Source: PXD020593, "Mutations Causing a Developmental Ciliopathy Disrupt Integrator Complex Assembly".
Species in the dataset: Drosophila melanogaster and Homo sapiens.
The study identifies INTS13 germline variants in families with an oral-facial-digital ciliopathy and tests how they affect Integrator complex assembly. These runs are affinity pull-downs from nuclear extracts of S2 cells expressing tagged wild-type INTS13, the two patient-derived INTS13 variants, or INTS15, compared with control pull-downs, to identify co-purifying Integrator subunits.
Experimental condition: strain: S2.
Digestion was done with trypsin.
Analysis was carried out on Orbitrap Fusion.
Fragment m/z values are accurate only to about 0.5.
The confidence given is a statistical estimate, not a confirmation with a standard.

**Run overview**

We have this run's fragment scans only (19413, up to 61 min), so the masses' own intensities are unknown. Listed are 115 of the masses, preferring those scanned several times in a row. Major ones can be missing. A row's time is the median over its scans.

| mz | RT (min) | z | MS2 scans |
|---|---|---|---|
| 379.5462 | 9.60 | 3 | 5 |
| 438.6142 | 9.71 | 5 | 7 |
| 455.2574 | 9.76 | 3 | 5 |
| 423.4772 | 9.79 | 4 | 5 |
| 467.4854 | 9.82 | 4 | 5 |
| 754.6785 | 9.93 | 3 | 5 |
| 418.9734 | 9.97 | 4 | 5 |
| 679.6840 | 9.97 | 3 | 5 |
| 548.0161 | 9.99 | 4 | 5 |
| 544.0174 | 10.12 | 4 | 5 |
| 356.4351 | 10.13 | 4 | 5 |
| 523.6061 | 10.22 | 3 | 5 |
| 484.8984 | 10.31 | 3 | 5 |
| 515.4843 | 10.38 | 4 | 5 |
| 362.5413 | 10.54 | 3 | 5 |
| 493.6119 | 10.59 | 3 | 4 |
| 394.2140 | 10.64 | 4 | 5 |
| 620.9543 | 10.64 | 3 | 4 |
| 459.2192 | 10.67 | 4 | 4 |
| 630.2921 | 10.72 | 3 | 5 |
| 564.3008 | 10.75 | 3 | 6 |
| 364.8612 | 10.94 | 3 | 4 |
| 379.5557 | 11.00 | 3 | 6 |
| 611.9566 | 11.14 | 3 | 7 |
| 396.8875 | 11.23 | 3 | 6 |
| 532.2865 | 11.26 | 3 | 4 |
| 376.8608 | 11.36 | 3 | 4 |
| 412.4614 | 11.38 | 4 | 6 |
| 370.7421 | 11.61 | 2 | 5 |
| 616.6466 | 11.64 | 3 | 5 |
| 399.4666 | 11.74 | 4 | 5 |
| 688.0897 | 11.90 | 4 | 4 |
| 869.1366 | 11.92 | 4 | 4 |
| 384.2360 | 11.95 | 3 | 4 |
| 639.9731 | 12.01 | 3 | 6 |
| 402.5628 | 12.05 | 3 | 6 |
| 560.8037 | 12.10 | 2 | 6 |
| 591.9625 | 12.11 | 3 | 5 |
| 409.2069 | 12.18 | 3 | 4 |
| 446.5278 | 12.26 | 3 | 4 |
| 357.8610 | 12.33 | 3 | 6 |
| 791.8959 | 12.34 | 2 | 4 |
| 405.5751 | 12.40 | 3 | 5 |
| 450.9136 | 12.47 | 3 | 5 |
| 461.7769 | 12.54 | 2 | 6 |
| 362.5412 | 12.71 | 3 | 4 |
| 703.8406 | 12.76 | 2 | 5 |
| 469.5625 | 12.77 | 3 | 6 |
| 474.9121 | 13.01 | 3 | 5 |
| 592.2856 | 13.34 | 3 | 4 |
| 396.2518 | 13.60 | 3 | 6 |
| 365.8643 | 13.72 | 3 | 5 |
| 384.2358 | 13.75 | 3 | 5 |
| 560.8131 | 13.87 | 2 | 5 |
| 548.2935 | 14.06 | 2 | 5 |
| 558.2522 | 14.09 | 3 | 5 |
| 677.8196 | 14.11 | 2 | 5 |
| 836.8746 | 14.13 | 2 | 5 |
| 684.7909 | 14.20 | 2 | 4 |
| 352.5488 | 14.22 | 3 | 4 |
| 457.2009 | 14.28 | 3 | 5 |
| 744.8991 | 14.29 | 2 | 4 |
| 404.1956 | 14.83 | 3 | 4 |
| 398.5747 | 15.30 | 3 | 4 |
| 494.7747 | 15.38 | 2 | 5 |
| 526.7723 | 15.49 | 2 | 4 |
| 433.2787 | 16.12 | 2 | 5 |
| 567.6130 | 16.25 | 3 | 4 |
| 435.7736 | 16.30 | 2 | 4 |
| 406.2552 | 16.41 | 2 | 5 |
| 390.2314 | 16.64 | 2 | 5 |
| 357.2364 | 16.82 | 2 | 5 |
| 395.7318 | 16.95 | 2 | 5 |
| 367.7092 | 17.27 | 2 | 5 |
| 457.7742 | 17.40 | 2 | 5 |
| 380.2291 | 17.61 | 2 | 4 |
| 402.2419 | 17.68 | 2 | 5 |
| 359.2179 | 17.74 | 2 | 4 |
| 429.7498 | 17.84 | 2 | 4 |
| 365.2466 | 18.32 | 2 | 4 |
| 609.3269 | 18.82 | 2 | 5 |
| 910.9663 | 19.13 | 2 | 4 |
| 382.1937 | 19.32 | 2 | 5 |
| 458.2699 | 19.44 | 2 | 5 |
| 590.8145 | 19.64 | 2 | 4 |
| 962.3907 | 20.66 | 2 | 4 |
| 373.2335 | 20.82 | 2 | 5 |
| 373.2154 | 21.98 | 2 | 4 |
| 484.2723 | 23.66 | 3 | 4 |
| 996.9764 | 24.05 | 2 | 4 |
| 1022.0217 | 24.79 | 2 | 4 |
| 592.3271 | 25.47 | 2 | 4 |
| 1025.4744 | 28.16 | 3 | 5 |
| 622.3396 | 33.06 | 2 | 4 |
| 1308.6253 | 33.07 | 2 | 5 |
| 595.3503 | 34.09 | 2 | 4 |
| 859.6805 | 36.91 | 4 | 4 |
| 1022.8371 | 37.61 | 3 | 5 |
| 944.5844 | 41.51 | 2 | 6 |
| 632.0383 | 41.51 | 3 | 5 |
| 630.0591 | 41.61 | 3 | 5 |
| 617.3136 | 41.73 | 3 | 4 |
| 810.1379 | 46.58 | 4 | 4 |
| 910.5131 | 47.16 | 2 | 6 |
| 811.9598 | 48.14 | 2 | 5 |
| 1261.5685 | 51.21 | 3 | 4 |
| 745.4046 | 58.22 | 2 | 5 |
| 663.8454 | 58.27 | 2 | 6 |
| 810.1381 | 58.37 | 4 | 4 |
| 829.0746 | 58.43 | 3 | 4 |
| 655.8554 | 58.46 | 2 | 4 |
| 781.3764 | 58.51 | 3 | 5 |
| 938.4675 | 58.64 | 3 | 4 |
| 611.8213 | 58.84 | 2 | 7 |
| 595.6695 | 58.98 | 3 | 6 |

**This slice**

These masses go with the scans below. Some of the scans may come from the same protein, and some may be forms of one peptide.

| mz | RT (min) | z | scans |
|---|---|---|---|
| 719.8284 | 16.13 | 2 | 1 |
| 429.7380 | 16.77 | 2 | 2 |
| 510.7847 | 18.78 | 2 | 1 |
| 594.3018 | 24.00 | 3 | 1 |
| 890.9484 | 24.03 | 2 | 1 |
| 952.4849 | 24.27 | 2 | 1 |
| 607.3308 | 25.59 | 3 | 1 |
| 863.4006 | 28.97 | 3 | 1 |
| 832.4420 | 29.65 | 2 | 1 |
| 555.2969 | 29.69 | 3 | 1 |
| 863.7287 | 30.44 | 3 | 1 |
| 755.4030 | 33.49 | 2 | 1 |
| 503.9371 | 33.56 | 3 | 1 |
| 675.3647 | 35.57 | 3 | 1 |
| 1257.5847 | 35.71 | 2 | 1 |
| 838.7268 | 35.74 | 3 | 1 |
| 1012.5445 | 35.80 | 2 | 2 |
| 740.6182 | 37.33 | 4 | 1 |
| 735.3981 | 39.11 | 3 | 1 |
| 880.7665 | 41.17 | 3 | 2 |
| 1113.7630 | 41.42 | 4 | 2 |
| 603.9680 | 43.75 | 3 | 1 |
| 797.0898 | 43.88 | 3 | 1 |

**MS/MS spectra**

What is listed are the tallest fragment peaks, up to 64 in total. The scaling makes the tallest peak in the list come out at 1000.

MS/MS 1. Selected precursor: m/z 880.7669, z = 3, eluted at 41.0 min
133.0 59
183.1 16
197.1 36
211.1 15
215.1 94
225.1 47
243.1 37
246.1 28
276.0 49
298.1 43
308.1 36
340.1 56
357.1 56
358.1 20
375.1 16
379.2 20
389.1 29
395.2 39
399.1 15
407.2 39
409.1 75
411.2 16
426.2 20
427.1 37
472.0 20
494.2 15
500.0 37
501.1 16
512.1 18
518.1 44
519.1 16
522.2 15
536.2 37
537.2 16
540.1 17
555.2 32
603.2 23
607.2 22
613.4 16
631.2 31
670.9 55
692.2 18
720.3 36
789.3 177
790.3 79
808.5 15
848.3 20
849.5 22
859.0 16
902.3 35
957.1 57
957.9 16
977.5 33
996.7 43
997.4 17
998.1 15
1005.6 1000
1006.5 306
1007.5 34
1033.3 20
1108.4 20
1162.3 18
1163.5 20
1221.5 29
Top candidate: ELDC(cam)LPPLVEALQEMLPHC(cam)TFK
Confidence: 99%
Identified fragments: 215.1 [a2], 225.1 [b2-H2O], 243.1 [b2], 340.1 [b3-H2O], 395.2 [y3], 518.1 [b4], 519.1 [b4 M+1], 555.2 [y4], 631.2 [b5], 789.3 [y6], 790.3 [y6 M+1], 902.3 [y7], 957.1 [y16^2], 1005.6 [y17^2]

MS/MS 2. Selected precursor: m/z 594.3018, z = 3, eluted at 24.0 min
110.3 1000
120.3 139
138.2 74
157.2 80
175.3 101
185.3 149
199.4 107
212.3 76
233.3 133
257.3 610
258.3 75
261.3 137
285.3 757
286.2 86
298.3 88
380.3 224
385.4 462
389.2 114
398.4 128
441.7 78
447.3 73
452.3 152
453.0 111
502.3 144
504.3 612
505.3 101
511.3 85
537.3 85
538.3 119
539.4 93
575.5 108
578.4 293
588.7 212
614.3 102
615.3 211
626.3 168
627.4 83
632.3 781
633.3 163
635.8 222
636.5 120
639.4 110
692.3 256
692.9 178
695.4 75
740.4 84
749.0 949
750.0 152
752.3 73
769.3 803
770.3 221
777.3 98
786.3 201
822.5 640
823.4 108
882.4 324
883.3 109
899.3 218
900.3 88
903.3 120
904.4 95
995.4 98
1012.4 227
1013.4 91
Top candidate: HFLIDC(cam)LLHQGGQSR
Confidence: 99%
Identified fragments: 110.3 [immonium H], 157.2 [y1-H2O], 257.3 [y7^3 or a2], 285.3 [b2], 385.4 [y7^2], 398.4 [b3], 447.3 [y4], 504.3 [y5], 505.3 [y5 M+1], 511.3 [b4], 575.5 [b9^2], 578.4 [y10^2], 614.3 [y6-H2O], 615.3 [y6-NH3], 626.3 [b5], 627.4 [b5 M+1], 632.3 [y6], 633.3 [y6 M+1], 635.8 [y11^2], 639.4 [b10^2], 692.3 [y12^2], 749.0 [y13^2], 752.3 [y7-NH3], 769.3 [y7], 770.3 [y7 M+1], 786.3 [b6], 822.5 [y14^2], 882.4 [y8], 883.3 [y8 M+1], 899.3 [b7], 900.3 [b7 M+1], 995.4 [y9], 1012.4 [b8], 1013.4 [b8 M+1]

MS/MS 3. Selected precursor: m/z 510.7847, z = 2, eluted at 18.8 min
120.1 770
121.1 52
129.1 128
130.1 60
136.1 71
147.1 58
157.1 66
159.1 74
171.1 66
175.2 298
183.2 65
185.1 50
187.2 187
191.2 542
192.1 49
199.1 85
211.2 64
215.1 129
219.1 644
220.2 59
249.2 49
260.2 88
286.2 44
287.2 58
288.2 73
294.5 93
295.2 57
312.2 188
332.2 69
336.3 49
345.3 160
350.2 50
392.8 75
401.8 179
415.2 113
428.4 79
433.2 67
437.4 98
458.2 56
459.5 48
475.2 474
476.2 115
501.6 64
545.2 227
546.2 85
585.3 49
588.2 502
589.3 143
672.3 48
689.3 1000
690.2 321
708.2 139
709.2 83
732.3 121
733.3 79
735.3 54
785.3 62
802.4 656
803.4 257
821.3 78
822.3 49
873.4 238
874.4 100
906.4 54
Top candidate: FALTIYHR
Confidence: 99%
Identified fragments: 136.1 [immonium Y], 157.1 [y1-H2O], 175.2 [y1], 191.2 [a2], 219.1 [b2], 312.2 [y2], 332.2 [b3], 345.3 [y5^2], 401.8 [y6^2], 415.2 [b4-H2O], 433.2 [b4], 437.4 [y7^2], 458.2 [y3-NH3], 475.2 [y3], 476.2 [y3 M+1], 588.2 [y4], 589.3 [y4 M+1], 672.3 [y5-NH3], 689.3 [y5], 690.2 [y5 M+1], 785.3 [y6-NH3], 802.4 [y6], 803.4 [y6 M+1], 873.4 [y7], 874.4 [y7 M+1]

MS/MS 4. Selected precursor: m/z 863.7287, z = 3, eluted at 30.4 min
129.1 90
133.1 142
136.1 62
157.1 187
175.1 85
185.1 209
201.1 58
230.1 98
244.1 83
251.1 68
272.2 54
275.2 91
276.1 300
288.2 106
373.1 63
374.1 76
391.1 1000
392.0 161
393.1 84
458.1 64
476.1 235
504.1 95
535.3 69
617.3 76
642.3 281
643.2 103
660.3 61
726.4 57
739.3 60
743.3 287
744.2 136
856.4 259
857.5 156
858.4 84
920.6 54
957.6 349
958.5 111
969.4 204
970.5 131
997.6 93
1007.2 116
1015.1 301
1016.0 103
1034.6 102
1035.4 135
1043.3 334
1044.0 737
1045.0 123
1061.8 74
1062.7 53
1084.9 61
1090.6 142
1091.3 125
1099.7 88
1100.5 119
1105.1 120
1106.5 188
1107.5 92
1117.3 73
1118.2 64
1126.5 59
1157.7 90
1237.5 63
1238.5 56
Top candidate: C(cam)DDIGN(deam)GQNYDVMHLITPQELR
Confidence: 90%
Alternatives: C(cam)DDIGNGQN(deam)YDVMHLITPQELR, 5%
Too few site-determining ions to place the modification firmly.
Identified fragments (top candidate): 133.1 [a1], 136.1 [immonium Y], 157.1 [y1-H2O], 175.1 [y1], 276.1 [b2], 288.2 [y2], 373.1 [b3-H2O], 391.1 [b3], 392.0 [b3 M+1], 504.1 [b4], 642.3 [y5], 643.2 [y5 M+1], 743.3 [y6], 744.2 [y6 M+1], 856.4 [y7], 857.5 [y7 M+1], 957.6 [y16^2], 969.4 [y8], 970.5 [y8 M+1], 1015.1 [y17^2], 1034.6 [y18-H2O^2], 1044.0 [y18^2], 1100.5 [y19^2], 1106.5 [y9], 1107.5 [y9 M+1], 1157.7 [y20^2], 1237.5 [y10], 1238.5 [y10 M+1]

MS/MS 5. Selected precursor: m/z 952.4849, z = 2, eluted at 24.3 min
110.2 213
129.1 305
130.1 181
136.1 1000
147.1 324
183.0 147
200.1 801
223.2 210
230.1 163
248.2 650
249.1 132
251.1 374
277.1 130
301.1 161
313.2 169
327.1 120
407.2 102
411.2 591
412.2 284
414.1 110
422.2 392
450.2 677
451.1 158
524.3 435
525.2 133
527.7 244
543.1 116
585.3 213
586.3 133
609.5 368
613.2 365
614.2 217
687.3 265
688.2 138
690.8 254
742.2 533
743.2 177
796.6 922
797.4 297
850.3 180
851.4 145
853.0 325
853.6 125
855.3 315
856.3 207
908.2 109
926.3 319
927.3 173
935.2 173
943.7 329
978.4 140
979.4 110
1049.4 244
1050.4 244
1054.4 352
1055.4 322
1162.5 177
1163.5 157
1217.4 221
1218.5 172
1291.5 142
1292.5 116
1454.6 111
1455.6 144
Top candidate: AQLHYELAQYYLYTK
Confidence: 99%
Identified fragments: 129.1 [y1-H2O], 136.1 [immonium Y], 147.1 [y1], 183.0 [b2-NH3], 200.1 [b2], 230.1 [y2-H2O], 248.2 [y2], 313.2 [b3], 411.2 [y3], 422.2 [a4], 450.2 [b4], 451.1 [b4 M+1], 524.3 [y4], 527.7 [b9^2], 585.3 [a5], 609.5 [b10^2], 613.2 [b5], 687.3 [y5], 688.2 [y5 M+1], 690.8 [b11^2], 742.2 [b6], 743.2 [b6 M+1], 796.6 [y12^2], 850.3 [y6], 853.0 [y13^2], 855.3 [b7], 856.3 [b7 M+1], 926.3 [b8], 927.3 [b8 M+1], 943.7 [p-H2O^2], 978.4 [y7], 979.4 [y7 M+1], 1049.4 [y8], 1054.4 [b9], 1162.5 [y9], 1163.5 [y9 M+1], 1217.4 [b10], 1218.5 [b10 M+1], 1291.5 [y10], 1292.5 [y10 M+1], 1454.6 [y11]

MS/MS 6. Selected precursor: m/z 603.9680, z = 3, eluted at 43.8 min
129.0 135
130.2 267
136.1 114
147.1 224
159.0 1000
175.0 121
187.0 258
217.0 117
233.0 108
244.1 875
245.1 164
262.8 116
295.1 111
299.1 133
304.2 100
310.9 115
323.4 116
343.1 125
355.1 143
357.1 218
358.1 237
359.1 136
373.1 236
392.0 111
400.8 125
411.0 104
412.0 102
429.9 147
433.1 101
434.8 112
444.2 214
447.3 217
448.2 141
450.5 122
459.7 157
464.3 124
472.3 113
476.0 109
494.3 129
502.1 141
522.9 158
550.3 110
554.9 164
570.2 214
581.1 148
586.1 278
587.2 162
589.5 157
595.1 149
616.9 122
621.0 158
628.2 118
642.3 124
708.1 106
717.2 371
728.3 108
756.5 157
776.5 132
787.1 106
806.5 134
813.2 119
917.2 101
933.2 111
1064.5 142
Top candidate: DAWELMLSM(ox)FLNVPK
Confidence: 98%
Identified fragments: 129.0 [y1-H2O], 147.1 [y1], 159.0 [immonium W], 187.0 [b2], 244.1 [y2], 343.1 [y3], 355.1 [b3-H2O], 373.1 [b3], 502.1 [b4], 570.2 [y5], 621.0 [b10^2], 717.2 [y6], 728.3 [b6-H2O], 1064.5 [y9]

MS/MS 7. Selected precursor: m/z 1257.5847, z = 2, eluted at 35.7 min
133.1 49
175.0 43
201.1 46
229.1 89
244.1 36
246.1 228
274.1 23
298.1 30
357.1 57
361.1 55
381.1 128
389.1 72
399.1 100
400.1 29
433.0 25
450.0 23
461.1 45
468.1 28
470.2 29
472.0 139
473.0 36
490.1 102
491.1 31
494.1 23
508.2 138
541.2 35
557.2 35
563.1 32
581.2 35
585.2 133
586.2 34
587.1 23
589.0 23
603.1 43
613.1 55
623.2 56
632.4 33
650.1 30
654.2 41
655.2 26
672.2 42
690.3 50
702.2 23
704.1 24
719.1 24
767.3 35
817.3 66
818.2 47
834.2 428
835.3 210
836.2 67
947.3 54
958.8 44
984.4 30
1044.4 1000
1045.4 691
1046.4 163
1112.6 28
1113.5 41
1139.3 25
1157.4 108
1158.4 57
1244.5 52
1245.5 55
Top candidate: DLC(cam)TISYGC(cam)SLSIPLPNDFDAR
Confidence: 99%
Identified fragments: 175.0 [y1], 201.1 [a2], 229.1 [b2], 246.1 [y2], 389.1 [b3], 472.0 [b4-H2O], 490.1 [b4], 508.2 [y4], 585.2 [b5-H2O], 586.2 [b5-H2O M+1], 603.1 [b5], 623.2 [y5], 672.2 [b6-H2O], 690.3 [b6], 817.3 [y7-NH3], 834.2 [y7], 947.3 [y8], 1044.4 [y9], 1045.4 [y9 M+1], 1139.3 [b10-H2O], 1157.4 [b10 or y10], 1244.5 [y11]

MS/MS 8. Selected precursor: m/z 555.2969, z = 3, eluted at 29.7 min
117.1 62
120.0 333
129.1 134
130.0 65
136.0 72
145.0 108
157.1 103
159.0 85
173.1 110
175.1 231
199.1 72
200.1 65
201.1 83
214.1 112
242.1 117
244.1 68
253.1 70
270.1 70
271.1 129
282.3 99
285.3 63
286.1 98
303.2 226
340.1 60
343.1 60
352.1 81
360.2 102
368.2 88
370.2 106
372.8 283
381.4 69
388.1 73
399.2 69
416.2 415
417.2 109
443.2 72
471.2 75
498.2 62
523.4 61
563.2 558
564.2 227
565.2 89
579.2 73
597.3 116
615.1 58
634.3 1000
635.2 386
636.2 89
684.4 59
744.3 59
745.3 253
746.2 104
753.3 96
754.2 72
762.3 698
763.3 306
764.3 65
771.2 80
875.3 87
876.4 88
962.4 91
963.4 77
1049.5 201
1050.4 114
Top candidate: GSSGVGGISSLQAFLQR
Confidence: 99%
Identified fragments: 120.0 [immonium F], 145.0 [b2], 157.1 [y1-H2O], 175.1 [y1], 271.1 [b4-H2O], 282.3 [y4^2], 286.1 [y2-NH3], 303.2 [y2], 352.1 [b9^2], 360.2 [a5], 370.2 [b5-H2O], 388.1 [b5], 399.2 [y3-NH3], 416.2 [y3], 417.2 [y3 M+1], 563.2 [y4], 564.2 [y4 M+1], 597.3 [b8-H2O], 615.1 [b8], 634.3 [y5], 635.2 [y5 M+1], 744.3 [y6-H2O], 745.3 [b16^2 or y6-NH3], 762.3 [y6], 763.3 [y6 M+1], 771.2 [b10-H2O], 875.3 [y7], 962.4 [y8], 1049.5 [y9], 1050.4 [y9 M+1]

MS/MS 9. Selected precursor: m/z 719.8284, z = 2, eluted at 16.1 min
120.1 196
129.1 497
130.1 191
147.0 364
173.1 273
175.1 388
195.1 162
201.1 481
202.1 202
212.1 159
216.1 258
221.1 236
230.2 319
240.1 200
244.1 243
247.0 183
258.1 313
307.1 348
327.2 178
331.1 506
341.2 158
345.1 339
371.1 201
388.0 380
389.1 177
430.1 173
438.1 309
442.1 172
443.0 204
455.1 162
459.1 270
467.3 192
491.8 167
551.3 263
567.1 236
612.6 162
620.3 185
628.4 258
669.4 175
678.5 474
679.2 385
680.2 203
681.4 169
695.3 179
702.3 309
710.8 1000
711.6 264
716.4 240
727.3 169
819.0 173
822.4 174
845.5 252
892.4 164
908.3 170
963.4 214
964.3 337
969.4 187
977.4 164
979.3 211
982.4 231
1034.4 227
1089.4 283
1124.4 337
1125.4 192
Top candidate: QEM(ox)AANVQLMC(cam)K
Confidence: 50%
Alternatives: QEMAANVQLM(ox)C(cam)K, 45%
Too few site-determining ions to place the modification firmly.
Identified fragments (top candidate): 129.1 [y1-H2O], 147.0 [y1], 230.2 [a2], 240.1 [b2-H2O], 258.1 [b2], 307.1 [y2], 388.0 [b3-NH3], 438.1 [y3], 459.1 [b4-NH3], 551.3 [y4], 679.2 [y5], 680.2 [y5 M+1], 710.8 [p-H2O^2], 892.4 [y7], 963.4 [y8], 1034.4 [y9]

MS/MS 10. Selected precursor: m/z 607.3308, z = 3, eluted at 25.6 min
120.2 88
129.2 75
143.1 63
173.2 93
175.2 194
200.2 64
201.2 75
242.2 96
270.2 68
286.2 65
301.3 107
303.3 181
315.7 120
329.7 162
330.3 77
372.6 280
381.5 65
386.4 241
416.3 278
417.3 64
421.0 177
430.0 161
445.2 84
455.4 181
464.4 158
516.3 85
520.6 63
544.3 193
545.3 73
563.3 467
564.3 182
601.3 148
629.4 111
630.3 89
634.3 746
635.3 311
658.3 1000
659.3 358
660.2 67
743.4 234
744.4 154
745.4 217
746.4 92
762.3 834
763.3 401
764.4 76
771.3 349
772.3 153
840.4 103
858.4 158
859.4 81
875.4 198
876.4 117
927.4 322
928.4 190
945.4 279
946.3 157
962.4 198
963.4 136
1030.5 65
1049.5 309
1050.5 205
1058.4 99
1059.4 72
Compared with scan 8, this peptide measures about 156.10 Da heavier. The peaks in common include scan 8's y2, y3, y4, y5, y6, y7, y8 and y9. Shifted by that mass, divided by the ion's charge: that scan's b5 to 544.3 (b6 here), b8 to 771.3 (b9 here), b9^2 to 430.0 (b10^2 here).
Top candidate: RGSSGVGGISSLQAFLQR
Confidence: 99%
Identified fragments: 120.2 [immonium F], 129.2 [a1], 175.2 [y1], 286.2 [y2-NH3], 301.3 [b7^2 or b3], 303.3 [y2], 329.7 [b8^2], 386.4 [b9^2], 416.3 [y3], 417.3 [y3 M+1], 430.0 [b10^2], 445.2 [b5], 464.4 [b11-H2O^2], 516.3 [a6 or y9-H2O^2], 544.3 [b6], 563.3 [y4], 564.3 [y4 M+1], 629.4 [b14^2], 634.3 [y5], 635.3 [y5 M+1], 658.3 [b8], 659.3 [b8 M+1], 745.4 [y6-NH3], 746.4 [y6-NH3 M+1], 762.3 [y6], 763.3 [y6 M+1], 771.3 [b9], 772.3 [b9 M+1], 840.4 [b10-H2O], 858.4 [b10], 859.4 [b10 M+1], 875.4 [y7], 876.4 [y7 M+1], 945.4 [b11], 946.3 [b11 M+1], 962.4 [y8], 963.4 [y8 M+1], 1049.5 [y9], 1050.5 [y9 M+1], 1058.4 [b12], 1059.4 [b12 M+1]

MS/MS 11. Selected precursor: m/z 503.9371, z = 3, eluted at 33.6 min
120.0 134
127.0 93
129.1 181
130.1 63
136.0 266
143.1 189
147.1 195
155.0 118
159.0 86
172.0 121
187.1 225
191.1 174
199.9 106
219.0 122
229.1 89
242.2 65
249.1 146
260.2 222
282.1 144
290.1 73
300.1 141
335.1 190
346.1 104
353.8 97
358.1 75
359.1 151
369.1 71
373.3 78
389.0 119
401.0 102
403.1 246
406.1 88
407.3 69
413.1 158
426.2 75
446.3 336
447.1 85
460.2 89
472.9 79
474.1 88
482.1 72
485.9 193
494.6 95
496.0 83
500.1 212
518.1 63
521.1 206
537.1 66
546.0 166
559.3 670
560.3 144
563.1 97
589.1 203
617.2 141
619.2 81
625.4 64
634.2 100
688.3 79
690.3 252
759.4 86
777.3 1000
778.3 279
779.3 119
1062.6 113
Top candidate: GNYIDAVSMLSVLK
Confidence: 99%
Identified fragments: 136.0 [immonium Y], 147.1 [y1], 155.0 [b2-NH3], 172.0 [b2], 242.2 [y2-H2O], 260.2 [y2], 335.1 [b3], 358.1 [b7-H2O^2], 359.1 [y3], 446.3 [y4], 447.1 [y4 M+1], 474.1 [y9^2], 559.3 [y5], 560.3 [y5 M+1], 563.1 [b5], 634.2 [b6], 690.3 [y6], 777.3 [y7], 778.3 [y7 M+1], 1062.6 [y10]

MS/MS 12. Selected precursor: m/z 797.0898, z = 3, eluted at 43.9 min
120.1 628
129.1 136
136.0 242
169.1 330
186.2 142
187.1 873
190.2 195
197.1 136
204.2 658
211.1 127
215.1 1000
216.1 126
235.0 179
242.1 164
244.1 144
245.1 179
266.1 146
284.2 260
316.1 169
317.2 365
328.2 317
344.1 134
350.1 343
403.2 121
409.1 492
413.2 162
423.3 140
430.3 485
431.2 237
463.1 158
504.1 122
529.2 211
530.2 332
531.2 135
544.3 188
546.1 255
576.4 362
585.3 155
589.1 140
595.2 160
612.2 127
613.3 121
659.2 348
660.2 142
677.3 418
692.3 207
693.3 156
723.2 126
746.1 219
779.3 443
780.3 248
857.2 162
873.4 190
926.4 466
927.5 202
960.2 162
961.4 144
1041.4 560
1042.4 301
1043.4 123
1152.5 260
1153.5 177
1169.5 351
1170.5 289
Top candidate: TLIMAM(ox)PVSFLQDFSYVLLGK
Confidence: 65%
Alternatives: TLIM(ox)AMPVSFLQDFSYVLLGK, 35%
Too few site-determining ions to place the modification firmly.
Identified fragments (top candidate): 120.1 [immonium F], 129.1 [y1-H2O], 136.0 [immonium Y], 187.1 [a2], 197.1 [b2-H2O], 204.2 [y2], 215.1 [b2], 317.2 [y3], 328.2 [b3], 413.2 [y4-NH3], 430.3 [y4], 529.2 [y5], 530.2 [b5], 531.2 [b5 M+1], 585.3 [y10^2], 659.2 [b6-H2O], 660.2 [b6-H2O M+1], 677.3 [b6], 692.3 [y6], 723.2 [b13-H2O^2], 779.3 [y7], 780.3 [y7 M+1], 857.2 [y15^2], 873.4 [b8], 926.4 [y8], 927.5 [y8 M+1], 960.2 [b9], 1041.4 [y9], 1042.4 [y9 M+1], 1169.5 [y10], 1170.5 [y10 M+1]

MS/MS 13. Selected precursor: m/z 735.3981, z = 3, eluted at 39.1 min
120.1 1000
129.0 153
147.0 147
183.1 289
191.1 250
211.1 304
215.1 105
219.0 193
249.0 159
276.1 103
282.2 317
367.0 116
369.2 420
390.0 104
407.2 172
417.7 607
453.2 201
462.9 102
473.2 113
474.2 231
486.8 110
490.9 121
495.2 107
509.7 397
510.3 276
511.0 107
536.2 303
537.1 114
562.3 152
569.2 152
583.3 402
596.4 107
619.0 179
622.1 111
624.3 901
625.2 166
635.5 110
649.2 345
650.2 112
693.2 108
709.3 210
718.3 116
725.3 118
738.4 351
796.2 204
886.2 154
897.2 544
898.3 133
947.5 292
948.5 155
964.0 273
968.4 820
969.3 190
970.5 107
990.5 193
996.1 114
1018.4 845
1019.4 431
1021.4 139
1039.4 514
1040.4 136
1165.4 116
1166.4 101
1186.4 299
Top candidate: RAGPLELPLAFAATFIEMEK
Confidence: 99%
Identified fragments: 120.1 [immonium F], 129.0 [a1 or y1-H2O], 147.0 [y1], 276.1 [y2], 369.2 [b7^2], 390.0 [y3-NH3], 407.2 [y3], 417.7 [b8^2], 474.2 [b9^2], 495.2 [b5], 509.7 [b10^2], 536.2 [y4], 537.1 [y4 M+1], 583.3 [b11^2], 619.0 [b12^2], 624.3 [b6], 625.2 [b6 M+1], 649.2 [y5], 650.2 [y5 M+1], 709.3 [a7], 725.3 [y13-H2O^2], 796.2 [y6], 897.2 [y7], 898.3 [y7 M+1], 947.5 [b9], 948.5 [b9 M+1], 968.4 [y8], 969.3 [y8 M+1], 1018.4 [b10], 1019.4 [b10 M+1], 1021.4 [y9-H2O], 1039.4 [y9], 1040.4 [y9 M+1], 1165.4 [b11], 1166.4 [b11 M+1], 1186.4 [y10]

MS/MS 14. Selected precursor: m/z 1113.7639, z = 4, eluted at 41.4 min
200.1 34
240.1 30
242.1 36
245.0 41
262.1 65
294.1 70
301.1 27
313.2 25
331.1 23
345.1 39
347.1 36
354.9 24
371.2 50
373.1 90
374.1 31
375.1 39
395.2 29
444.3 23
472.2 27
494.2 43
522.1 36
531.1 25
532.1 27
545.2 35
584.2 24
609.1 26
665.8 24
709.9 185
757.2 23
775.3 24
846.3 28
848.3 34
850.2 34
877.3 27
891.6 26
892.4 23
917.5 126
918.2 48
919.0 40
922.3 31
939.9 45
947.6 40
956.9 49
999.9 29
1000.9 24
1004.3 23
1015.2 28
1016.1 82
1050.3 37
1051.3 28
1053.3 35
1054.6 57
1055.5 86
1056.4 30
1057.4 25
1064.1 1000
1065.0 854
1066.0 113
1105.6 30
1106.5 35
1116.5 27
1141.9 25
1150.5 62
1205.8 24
Top candidate: GFGLFSSDELQDIDEQMLQATPPVPTNSLASLSDWMC(cam)HSK
Confidence: 90%
Identified fragments: 262.1 [b3], 371.2 [y3], 375.1 [b4], 522.1 [b5], 531.1 [y4], 848.3 [y6], 917.5 [y16^2], 922.3 [b9-H2O], 1050.3 [y8], 1051.3 [y8 M+1], 1064.1 [y19^2]

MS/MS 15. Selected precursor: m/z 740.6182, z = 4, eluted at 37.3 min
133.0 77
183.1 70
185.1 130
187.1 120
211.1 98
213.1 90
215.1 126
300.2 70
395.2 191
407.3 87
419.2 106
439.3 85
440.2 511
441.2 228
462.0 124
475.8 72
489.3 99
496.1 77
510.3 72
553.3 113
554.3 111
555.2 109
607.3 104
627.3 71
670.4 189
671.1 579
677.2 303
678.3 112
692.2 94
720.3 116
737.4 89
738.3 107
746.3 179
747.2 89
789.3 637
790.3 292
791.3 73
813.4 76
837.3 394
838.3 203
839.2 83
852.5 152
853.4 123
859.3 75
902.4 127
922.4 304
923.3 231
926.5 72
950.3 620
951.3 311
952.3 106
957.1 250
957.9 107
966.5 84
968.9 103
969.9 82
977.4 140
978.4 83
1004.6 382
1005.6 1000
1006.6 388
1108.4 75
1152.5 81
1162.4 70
Relative to scan 1, the neutral mass is about 319.16 Da heavier. Shared peaks include scan 1's y4, y6, y7, y16^2 and y17^2. Moved by the same mass: that scan's b4 to 837.3 (b6 here), b5 to 950.3 (b7 here).
Top candidate: YRELDC(cam)LPPLVEALQEMLPHC(cam)TFK
Confidence: 90%
Identified fragments: 395.2 [y3 or y6^2], 419.2 [b6^2], 475.8 [b7^2], 555.2 [y4], 671.1 [y17^3], 677.2 [b5], 678.3 [b5 M+1], 692.2 [y5], 738.3 [y12^2], 789.3 [y6], 790.3 [y6 M+1], 837.3 [b6], 838.3 [b6 M+1], 902.4 [y7], 922.4 [a7], 950.3 [b7], 951.3 [b7 M+1], 957.1 [y16^2], 1005.6 [y17^2], 1162.4 [y9]

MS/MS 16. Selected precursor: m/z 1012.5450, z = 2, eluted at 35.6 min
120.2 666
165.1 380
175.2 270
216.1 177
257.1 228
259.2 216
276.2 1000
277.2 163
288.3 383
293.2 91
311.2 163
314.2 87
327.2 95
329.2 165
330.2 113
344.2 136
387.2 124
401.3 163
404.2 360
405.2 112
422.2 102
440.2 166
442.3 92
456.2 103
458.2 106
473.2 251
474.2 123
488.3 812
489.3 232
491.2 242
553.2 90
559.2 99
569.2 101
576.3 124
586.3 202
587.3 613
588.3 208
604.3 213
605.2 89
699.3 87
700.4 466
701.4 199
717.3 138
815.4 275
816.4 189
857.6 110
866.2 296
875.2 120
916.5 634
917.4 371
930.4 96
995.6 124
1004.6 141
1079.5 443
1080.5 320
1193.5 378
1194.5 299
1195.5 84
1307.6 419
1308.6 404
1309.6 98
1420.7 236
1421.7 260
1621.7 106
Top candidate: FQQSLLNNYTDIVSILR
Confidence: 99%
Identified fragments: 175.2 [y1], 259.2 [b2-NH3], 276.2 [b2], 288.3 [y2], 387.2 [b3-NH3], 401.3 [y3], 404.2 [b3], 405.2 [b3 M+1], 473.2 [b4-H2O], 488.3 [y4], 489.3 [y4 M+1], 491.2 [b4], 569.2 [y5-H2O], 576.3 [a5], 586.3 [b5-H2O], 587.3 [y5], 588.3 [y5 M+1], 604.3 [b5], 605.2 [b5 M+1], 699.3 [b6-H2O], 700.4 [y6], 701.4 [y6 M+1], 717.3 [b6], 815.4 [y7], 875.2 [y15^2], 916.5 [y8], 917.4 [y8 M+1], 1079.5 [y9], 1080.5 [y9 M+1], 1193.5 [y10], 1194.5 [y10 M+1], 1307.6 [y11], 1308.6 [y11 M+1], 1420.7 [y12], 1421.7 [y12 M+1]

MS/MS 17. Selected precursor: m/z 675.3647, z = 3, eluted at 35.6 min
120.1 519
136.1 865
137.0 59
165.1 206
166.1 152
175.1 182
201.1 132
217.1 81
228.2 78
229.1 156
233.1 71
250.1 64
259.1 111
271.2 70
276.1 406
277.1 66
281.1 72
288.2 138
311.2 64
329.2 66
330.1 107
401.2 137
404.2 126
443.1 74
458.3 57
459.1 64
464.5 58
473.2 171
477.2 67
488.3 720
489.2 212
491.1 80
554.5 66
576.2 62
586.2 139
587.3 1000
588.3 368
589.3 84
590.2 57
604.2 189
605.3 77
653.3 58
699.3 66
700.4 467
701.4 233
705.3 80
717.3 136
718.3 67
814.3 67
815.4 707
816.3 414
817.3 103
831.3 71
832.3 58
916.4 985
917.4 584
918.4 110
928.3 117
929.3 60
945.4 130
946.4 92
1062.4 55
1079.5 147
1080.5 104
The same neutral mass as scan 16, at another charge and at about the same time. Shared peaks include that scan's y2, y3, y4, y5, y6, y7, y8 and y9.
Top candidate: FQQSLLNNYTDIVSILR
Confidence: 99%
Identified fragments: 120.1 [immonium F], 136.1 [immonium Y], 175.1 [y1], 201.1 [y3^2], 259.1 [b2-NH3], 271.2 [y2-NH3], 276.1 [b2], 288.2 [y2], 401.2 [y3], 404.2 [b3], 473.2 [b8^2], 488.3 [y4], 489.2 [y4 M+1], 491.1 [b4], 576.2 [a5], 586.2 [b5-H2O], 587.3 [y5], 588.3 [y5 M+1], 604.2 [b5], 699.3 [b6-H2O], 700.4 [y6], 701.4 [y6 M+1], 717.3 [b6], 718.3 [b6 M+1], 814.3 [b7-NH3], 815.4 [y7], 816.3 [y7 M+1], 831.3 [b7], 916.4 [y8], 917.4 [y8 M+1], 945.4 [b8], 946.4 [b8 M+1], 1079.5 [y9], 1080.5 [y9 M+1]

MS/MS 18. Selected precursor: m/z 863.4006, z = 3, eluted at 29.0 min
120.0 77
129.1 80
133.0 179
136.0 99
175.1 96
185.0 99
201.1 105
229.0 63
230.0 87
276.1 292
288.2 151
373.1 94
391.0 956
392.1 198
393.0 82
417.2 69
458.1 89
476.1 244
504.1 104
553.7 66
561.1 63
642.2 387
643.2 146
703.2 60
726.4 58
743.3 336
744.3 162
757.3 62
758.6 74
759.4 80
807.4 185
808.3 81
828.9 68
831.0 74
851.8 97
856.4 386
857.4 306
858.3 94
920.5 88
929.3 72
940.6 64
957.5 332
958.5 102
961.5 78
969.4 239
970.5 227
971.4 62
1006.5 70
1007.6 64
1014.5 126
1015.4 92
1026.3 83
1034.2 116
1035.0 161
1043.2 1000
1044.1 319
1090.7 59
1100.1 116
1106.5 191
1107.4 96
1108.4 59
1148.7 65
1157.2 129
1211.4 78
Compared with scan 4, the neutral mass is about 0.98 Da lighter. Recurring here: that scan's y1, y2, y5, y6, y7, y8, y9 and y16^2.
Top candidate: C(cam)DDIGNGQNYDVMHLITPQELR
Confidence: 99%
Identified fragments: 133.0 [a1], 136.0 [immonium Y], 175.1 [y1], 276.1 [b2], 288.2 [y2], 373.1 [b3-H2O], 391.0 [b3], 392.1 [b3 M+1], 417.2 [y3], 476.1 [a4], 504.1 [b4], 553.7 [y9^2], 561.1 [b5], 642.2 [y5], 643.2 [y5 M+1], 743.3 [y6], 744.3 [y6 M+1], 856.4 [y7], 929.3 [y15^2], 957.5 [y16^2], 969.4 [y8], 1014.5 [y17^2], 1034.2 [y18-H2O^2], 1043.2 [y18^2], 1090.7 [y19-H2O^2], 1106.5 [y9], 1107.4 [y9 M+1], 1157.2 [y20^2]

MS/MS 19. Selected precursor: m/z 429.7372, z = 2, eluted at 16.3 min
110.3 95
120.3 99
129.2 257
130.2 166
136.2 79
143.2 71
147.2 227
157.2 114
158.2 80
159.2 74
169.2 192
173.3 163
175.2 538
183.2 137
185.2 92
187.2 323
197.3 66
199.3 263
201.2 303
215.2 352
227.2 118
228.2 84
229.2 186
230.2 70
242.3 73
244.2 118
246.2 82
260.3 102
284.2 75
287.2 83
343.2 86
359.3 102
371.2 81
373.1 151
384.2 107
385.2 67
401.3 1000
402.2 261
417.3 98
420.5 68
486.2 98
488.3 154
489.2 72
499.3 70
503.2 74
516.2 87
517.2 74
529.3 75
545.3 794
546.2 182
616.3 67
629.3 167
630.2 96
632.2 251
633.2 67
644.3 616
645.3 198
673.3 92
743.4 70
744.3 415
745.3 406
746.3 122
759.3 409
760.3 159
Top candidate: VDVGALER
Confidence: 99%
Identified fragments: 157.2 [y1-H2O], 175.2 [y1], 187.2 [a2], 197.3 [b2-H2O], 215.2 [b2], 287.2 [y2-NH3], 371.2 [b4], 417.3 [y3], 488.3 [y4], 545.3 [y5], 546.2 [y5 M+1], 644.3 [y6], 645.3 [y6 M+1], 759.3 [y7], 760.3 [y7 M+1]

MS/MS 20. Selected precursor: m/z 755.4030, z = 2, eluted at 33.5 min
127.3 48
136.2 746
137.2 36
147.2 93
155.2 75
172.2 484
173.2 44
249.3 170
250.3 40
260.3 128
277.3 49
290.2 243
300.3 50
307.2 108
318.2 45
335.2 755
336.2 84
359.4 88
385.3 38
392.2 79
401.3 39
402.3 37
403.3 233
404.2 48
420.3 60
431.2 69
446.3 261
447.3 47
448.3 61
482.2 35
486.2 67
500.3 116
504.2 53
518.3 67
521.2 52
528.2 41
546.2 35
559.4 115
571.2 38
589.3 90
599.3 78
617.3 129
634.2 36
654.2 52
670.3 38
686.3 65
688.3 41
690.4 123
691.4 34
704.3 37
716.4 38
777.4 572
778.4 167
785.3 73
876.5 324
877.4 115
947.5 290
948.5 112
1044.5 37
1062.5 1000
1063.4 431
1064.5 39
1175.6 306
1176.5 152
Same neutral mass as scan 11, at another charge and at about the same time. Recurring here: that scan's y1, y2, y3, y4, y5, y6, y7 and y10.
Top candidate: GNYIDAVSMLSVLK
Confidence: 99%
Identified fragments: 136.2 [immonium Y], 147.2 [y1], 155.2 [b2-NH3], 172.2 [b2], 260.3 [y2], 307.2 [a3], 318.2 [b3-NH3], 335.2 [b3], 359.4 [y3], 420.3 [a4], 431.2 [b4-NH3], 446.3 [y4], 447.3 [y4 M+1], 448.3 [b4], 546.2 [b5-NH3], 559.4 [y5], 617.3 [b6-NH3], 634.2 [b6], 690.4 [y6], 691.4 [y6 M+1], 716.4 [b7-NH3], 777.4 [y7], 778.4 [y7 M+1], 876.5 [y8], 877.4 [y8 M+1], 947.5 [y9], 948.5 [y9 M+1], 1044.5 [y10-H2O], 1062.5 [y10], 1063.4 [y10 M+1], 1175.6 [y11], 1176.5 [y11 M+1]

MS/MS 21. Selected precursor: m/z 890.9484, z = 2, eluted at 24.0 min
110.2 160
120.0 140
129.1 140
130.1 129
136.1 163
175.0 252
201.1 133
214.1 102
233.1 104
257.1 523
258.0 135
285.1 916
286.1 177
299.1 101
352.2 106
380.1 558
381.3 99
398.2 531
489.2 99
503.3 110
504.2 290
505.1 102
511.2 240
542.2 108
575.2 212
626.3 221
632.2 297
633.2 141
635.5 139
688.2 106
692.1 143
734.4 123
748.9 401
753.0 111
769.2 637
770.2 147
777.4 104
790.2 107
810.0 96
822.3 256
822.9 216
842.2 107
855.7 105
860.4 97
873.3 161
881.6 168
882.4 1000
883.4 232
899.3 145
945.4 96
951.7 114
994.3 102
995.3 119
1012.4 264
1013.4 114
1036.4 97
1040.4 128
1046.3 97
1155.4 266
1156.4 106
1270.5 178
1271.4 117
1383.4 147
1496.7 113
The same neutral mass as scan 2, in a different charge state and at about the same time. The peaks in common include scan 2's b9^2, y5, y6, y7, y8, y9, y13^2 and y14^2.
Top candidate: HFLIDC(cam)LLHQGGQSR
Confidence: 99%
Identified fragments: 120.0 [immonium F], 175.0 [y1], 257.1 [a2], 285.1 [b2], 380.1 [b3-H2O], 398.2 [b3], 504.2 [y5], 505.1 [y5 M+1], 511.2 [b4], 575.2 [b9^2], 626.3 [b5], 632.2 [y6], 633.2 [y6 M+1], 748.9 [y13^2], 769.2 [y7], 770.2 [y7 M+1], 822.3 [y14^2], 882.4 [y8], 883.4 [y8 M+1], 899.3 [b7], 995.3 [y9], 1012.4 [b8], 1013.4 [b8 M+1], 1155.4 [y10], 1156.4 [y10 M+1], 1270.5 [y11], 1271.4 [y11 M+1], 1496.7 [y13]

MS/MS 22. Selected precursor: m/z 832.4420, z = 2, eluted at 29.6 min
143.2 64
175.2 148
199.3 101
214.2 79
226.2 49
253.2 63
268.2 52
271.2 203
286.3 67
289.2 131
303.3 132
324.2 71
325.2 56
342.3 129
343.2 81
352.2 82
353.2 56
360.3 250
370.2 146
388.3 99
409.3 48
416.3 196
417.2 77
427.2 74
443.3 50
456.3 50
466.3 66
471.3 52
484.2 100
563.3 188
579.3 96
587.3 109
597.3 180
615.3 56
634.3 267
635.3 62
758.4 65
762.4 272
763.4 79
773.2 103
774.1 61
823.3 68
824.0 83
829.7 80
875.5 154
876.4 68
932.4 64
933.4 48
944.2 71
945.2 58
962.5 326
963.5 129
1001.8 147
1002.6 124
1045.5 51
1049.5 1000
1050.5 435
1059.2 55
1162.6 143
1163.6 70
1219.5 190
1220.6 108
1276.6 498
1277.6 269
Same neutral mass as scan 8, in a different charge state and at about the same time. Shared peaks include scan 8's y2, y3, y4, y5, y6, y7, y8 and y9.
Top candidate: GSSGVGGISSLQAFLQR
Confidence: 99%
Identified fragments: 175.2 [y1], 271.2 [b4-H2O], 289.2 [b4], 303.3 [y2], 370.2 [b5-H2O], 388.3 [b5], 416.3 [y3], 427.2 [b6-H2O], 484.2 [b7-H2O], 563.3 [y4], 587.3 [a8], 597.3 [b8-H2O], 615.3 [b8], 634.3 [y5], 635.3 [y5 M+1], 762.4 [y6], 763.4 [y6 M+1], 823.3 [p-H2O^2], 875.5 [y7], 876.4 [y7 M+1], 962.5 [y8], 963.5 [y8 M+1], 1049.5 [y9], 1050.5 [y9 M+1], 1162.6 [y10], 1163.6 [y10 M+1], 1219.5 [y11], 1220.6 [y11 M+1], 1276.6 [y12], 1277.6 [y12 M+1]

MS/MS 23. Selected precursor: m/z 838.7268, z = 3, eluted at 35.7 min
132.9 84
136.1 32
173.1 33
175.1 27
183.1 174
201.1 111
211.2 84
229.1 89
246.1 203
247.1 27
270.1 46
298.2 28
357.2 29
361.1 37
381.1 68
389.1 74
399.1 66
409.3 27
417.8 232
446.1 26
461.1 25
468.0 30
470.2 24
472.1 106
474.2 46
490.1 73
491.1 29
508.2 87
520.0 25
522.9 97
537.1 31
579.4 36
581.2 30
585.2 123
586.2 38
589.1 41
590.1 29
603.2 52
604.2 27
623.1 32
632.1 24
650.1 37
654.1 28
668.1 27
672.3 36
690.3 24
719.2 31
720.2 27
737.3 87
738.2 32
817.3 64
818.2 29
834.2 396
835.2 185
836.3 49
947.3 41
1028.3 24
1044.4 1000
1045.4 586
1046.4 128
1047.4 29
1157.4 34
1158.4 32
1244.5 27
Same neutral mass as scan 7, at another charge and at about the same time. Shared peaks include scan 7's b6, y1, y2, y4, y5, y7, y9 and y11.
Top candidate: DLC(cam)TISYGC(cam)SLSIPLPNDFDAR
Confidence: 99%
Identified fragments: 136.1 [immonium Y], 175.1 [y1], 201.1 [a2], 211.2 [b2-H2O], 229.1 [b2], 246.1 [y2], 389.1 [b3], 417.8 [y7^2], 472.1 [b4-H2O], 474.2 [y8^2], 490.1 [b4], 491.1 [b4 M+1], 508.2 [y4], 522.9 [y9^2], 585.2 [b5-H2O], 586.2 [b5-H2O M+1], 603.2 [b5], 604.2 [b5 M+1], 623.1 [y5], 672.3 [b6-H2O], 690.3 [b6], 719.2 [y6-H2O], 737.3 [y6], 738.2 [y6 M+1], 817.3 [y7-NH3], 818.2 [y7-NH3 M+1], 834.2 [y7], 835.2 [y7 M+1], 1044.4 [y9], 1045.4 [y9 M+1], 1157.4 [b10], 1244.5 [y11]

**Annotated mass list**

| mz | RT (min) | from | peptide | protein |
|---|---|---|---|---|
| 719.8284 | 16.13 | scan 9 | QEM(ox)AANVQLMC(cam)K (site uncertain) | IntS8 |
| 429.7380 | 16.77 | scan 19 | VDVGALER | IntS8 |
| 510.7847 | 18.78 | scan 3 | FALTIYHR | IntS8 |
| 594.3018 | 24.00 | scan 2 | HFLIDC(cam)LLHQGGQSR | IntS8 |
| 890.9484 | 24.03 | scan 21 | HFLIDC(cam)LLHQGGQSR | IntS8 |
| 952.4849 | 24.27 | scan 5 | AQLHYELAQYYLYTK | IntS8 |
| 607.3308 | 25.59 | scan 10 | RGSSGVGGISSLQAFLQR | IntS8 |
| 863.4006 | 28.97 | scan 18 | C(cam)DDIGNGQNYDVMHLITPQELR | IntS8 |
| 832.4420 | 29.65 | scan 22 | GSSGVGGISSLQAFLQR | IntS8 |
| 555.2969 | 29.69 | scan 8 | GSSGVGGISSLQAFLQR | IntS8 |
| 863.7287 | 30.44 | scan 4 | C(cam)DDIGN(deam)GQNYDVMHLITPQELR (site uncertain) | IntS8 |
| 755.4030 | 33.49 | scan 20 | GNYIDAVSMLSVLK | IntS8 |
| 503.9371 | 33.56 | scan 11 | GNYIDAVSMLSVLK | IntS8 |
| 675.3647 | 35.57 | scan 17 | FQQSLLNNYTDIVSILR | IntS8 |
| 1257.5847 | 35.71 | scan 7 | DLC(cam)TISYGC(cam)SLSIPLPNDFDAR | IntS8 |
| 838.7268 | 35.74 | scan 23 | DLC(cam)TISYGC(cam)SLSIPLPNDFDAR | IntS8 |
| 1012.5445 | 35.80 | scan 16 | FQQSLLNNYTDIVSILR | IntS8 |
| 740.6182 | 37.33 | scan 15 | YRELDC(cam)LPPLVEALQEMLPHC(cam)TFK | IntS8 |
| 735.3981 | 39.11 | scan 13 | RAGPLELPLAFAATFIEMEK | IntS8 |
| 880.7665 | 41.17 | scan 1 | ELDC(cam)LPPLVEALQEMLPHC(cam)TFK | IntS8 |
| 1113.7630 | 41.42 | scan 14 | GFGLFSSDELQDIDEQMLQATPPVPTNSLASLSDWMC(cam)HSK | IntS8 |
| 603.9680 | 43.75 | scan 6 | DAWELMLSM(ox)FLNVPK | IntS8 |
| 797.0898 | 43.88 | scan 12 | TLIMAM(ox)PVSFLQDFSYVLLGK (site uncertain) | IntS8 |

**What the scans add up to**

- Scans 1, 2, 3, 4, 5, 6, 7, 8, 9, 10, 11, 12, 13, 14, 15, 16, 17, 18, 19, 20, 21, 22 and 23: 17 peptides of Integrator complex subunit 8 (IntS8, A1ZAK1). These scans cover residues 156-177, 189-196, 263-299, 354-370, 434-457, 464-478, 486-525, 529-536, 578-598, 606-619, 625-636, 710-729 and 739-771 of its 1007 residues.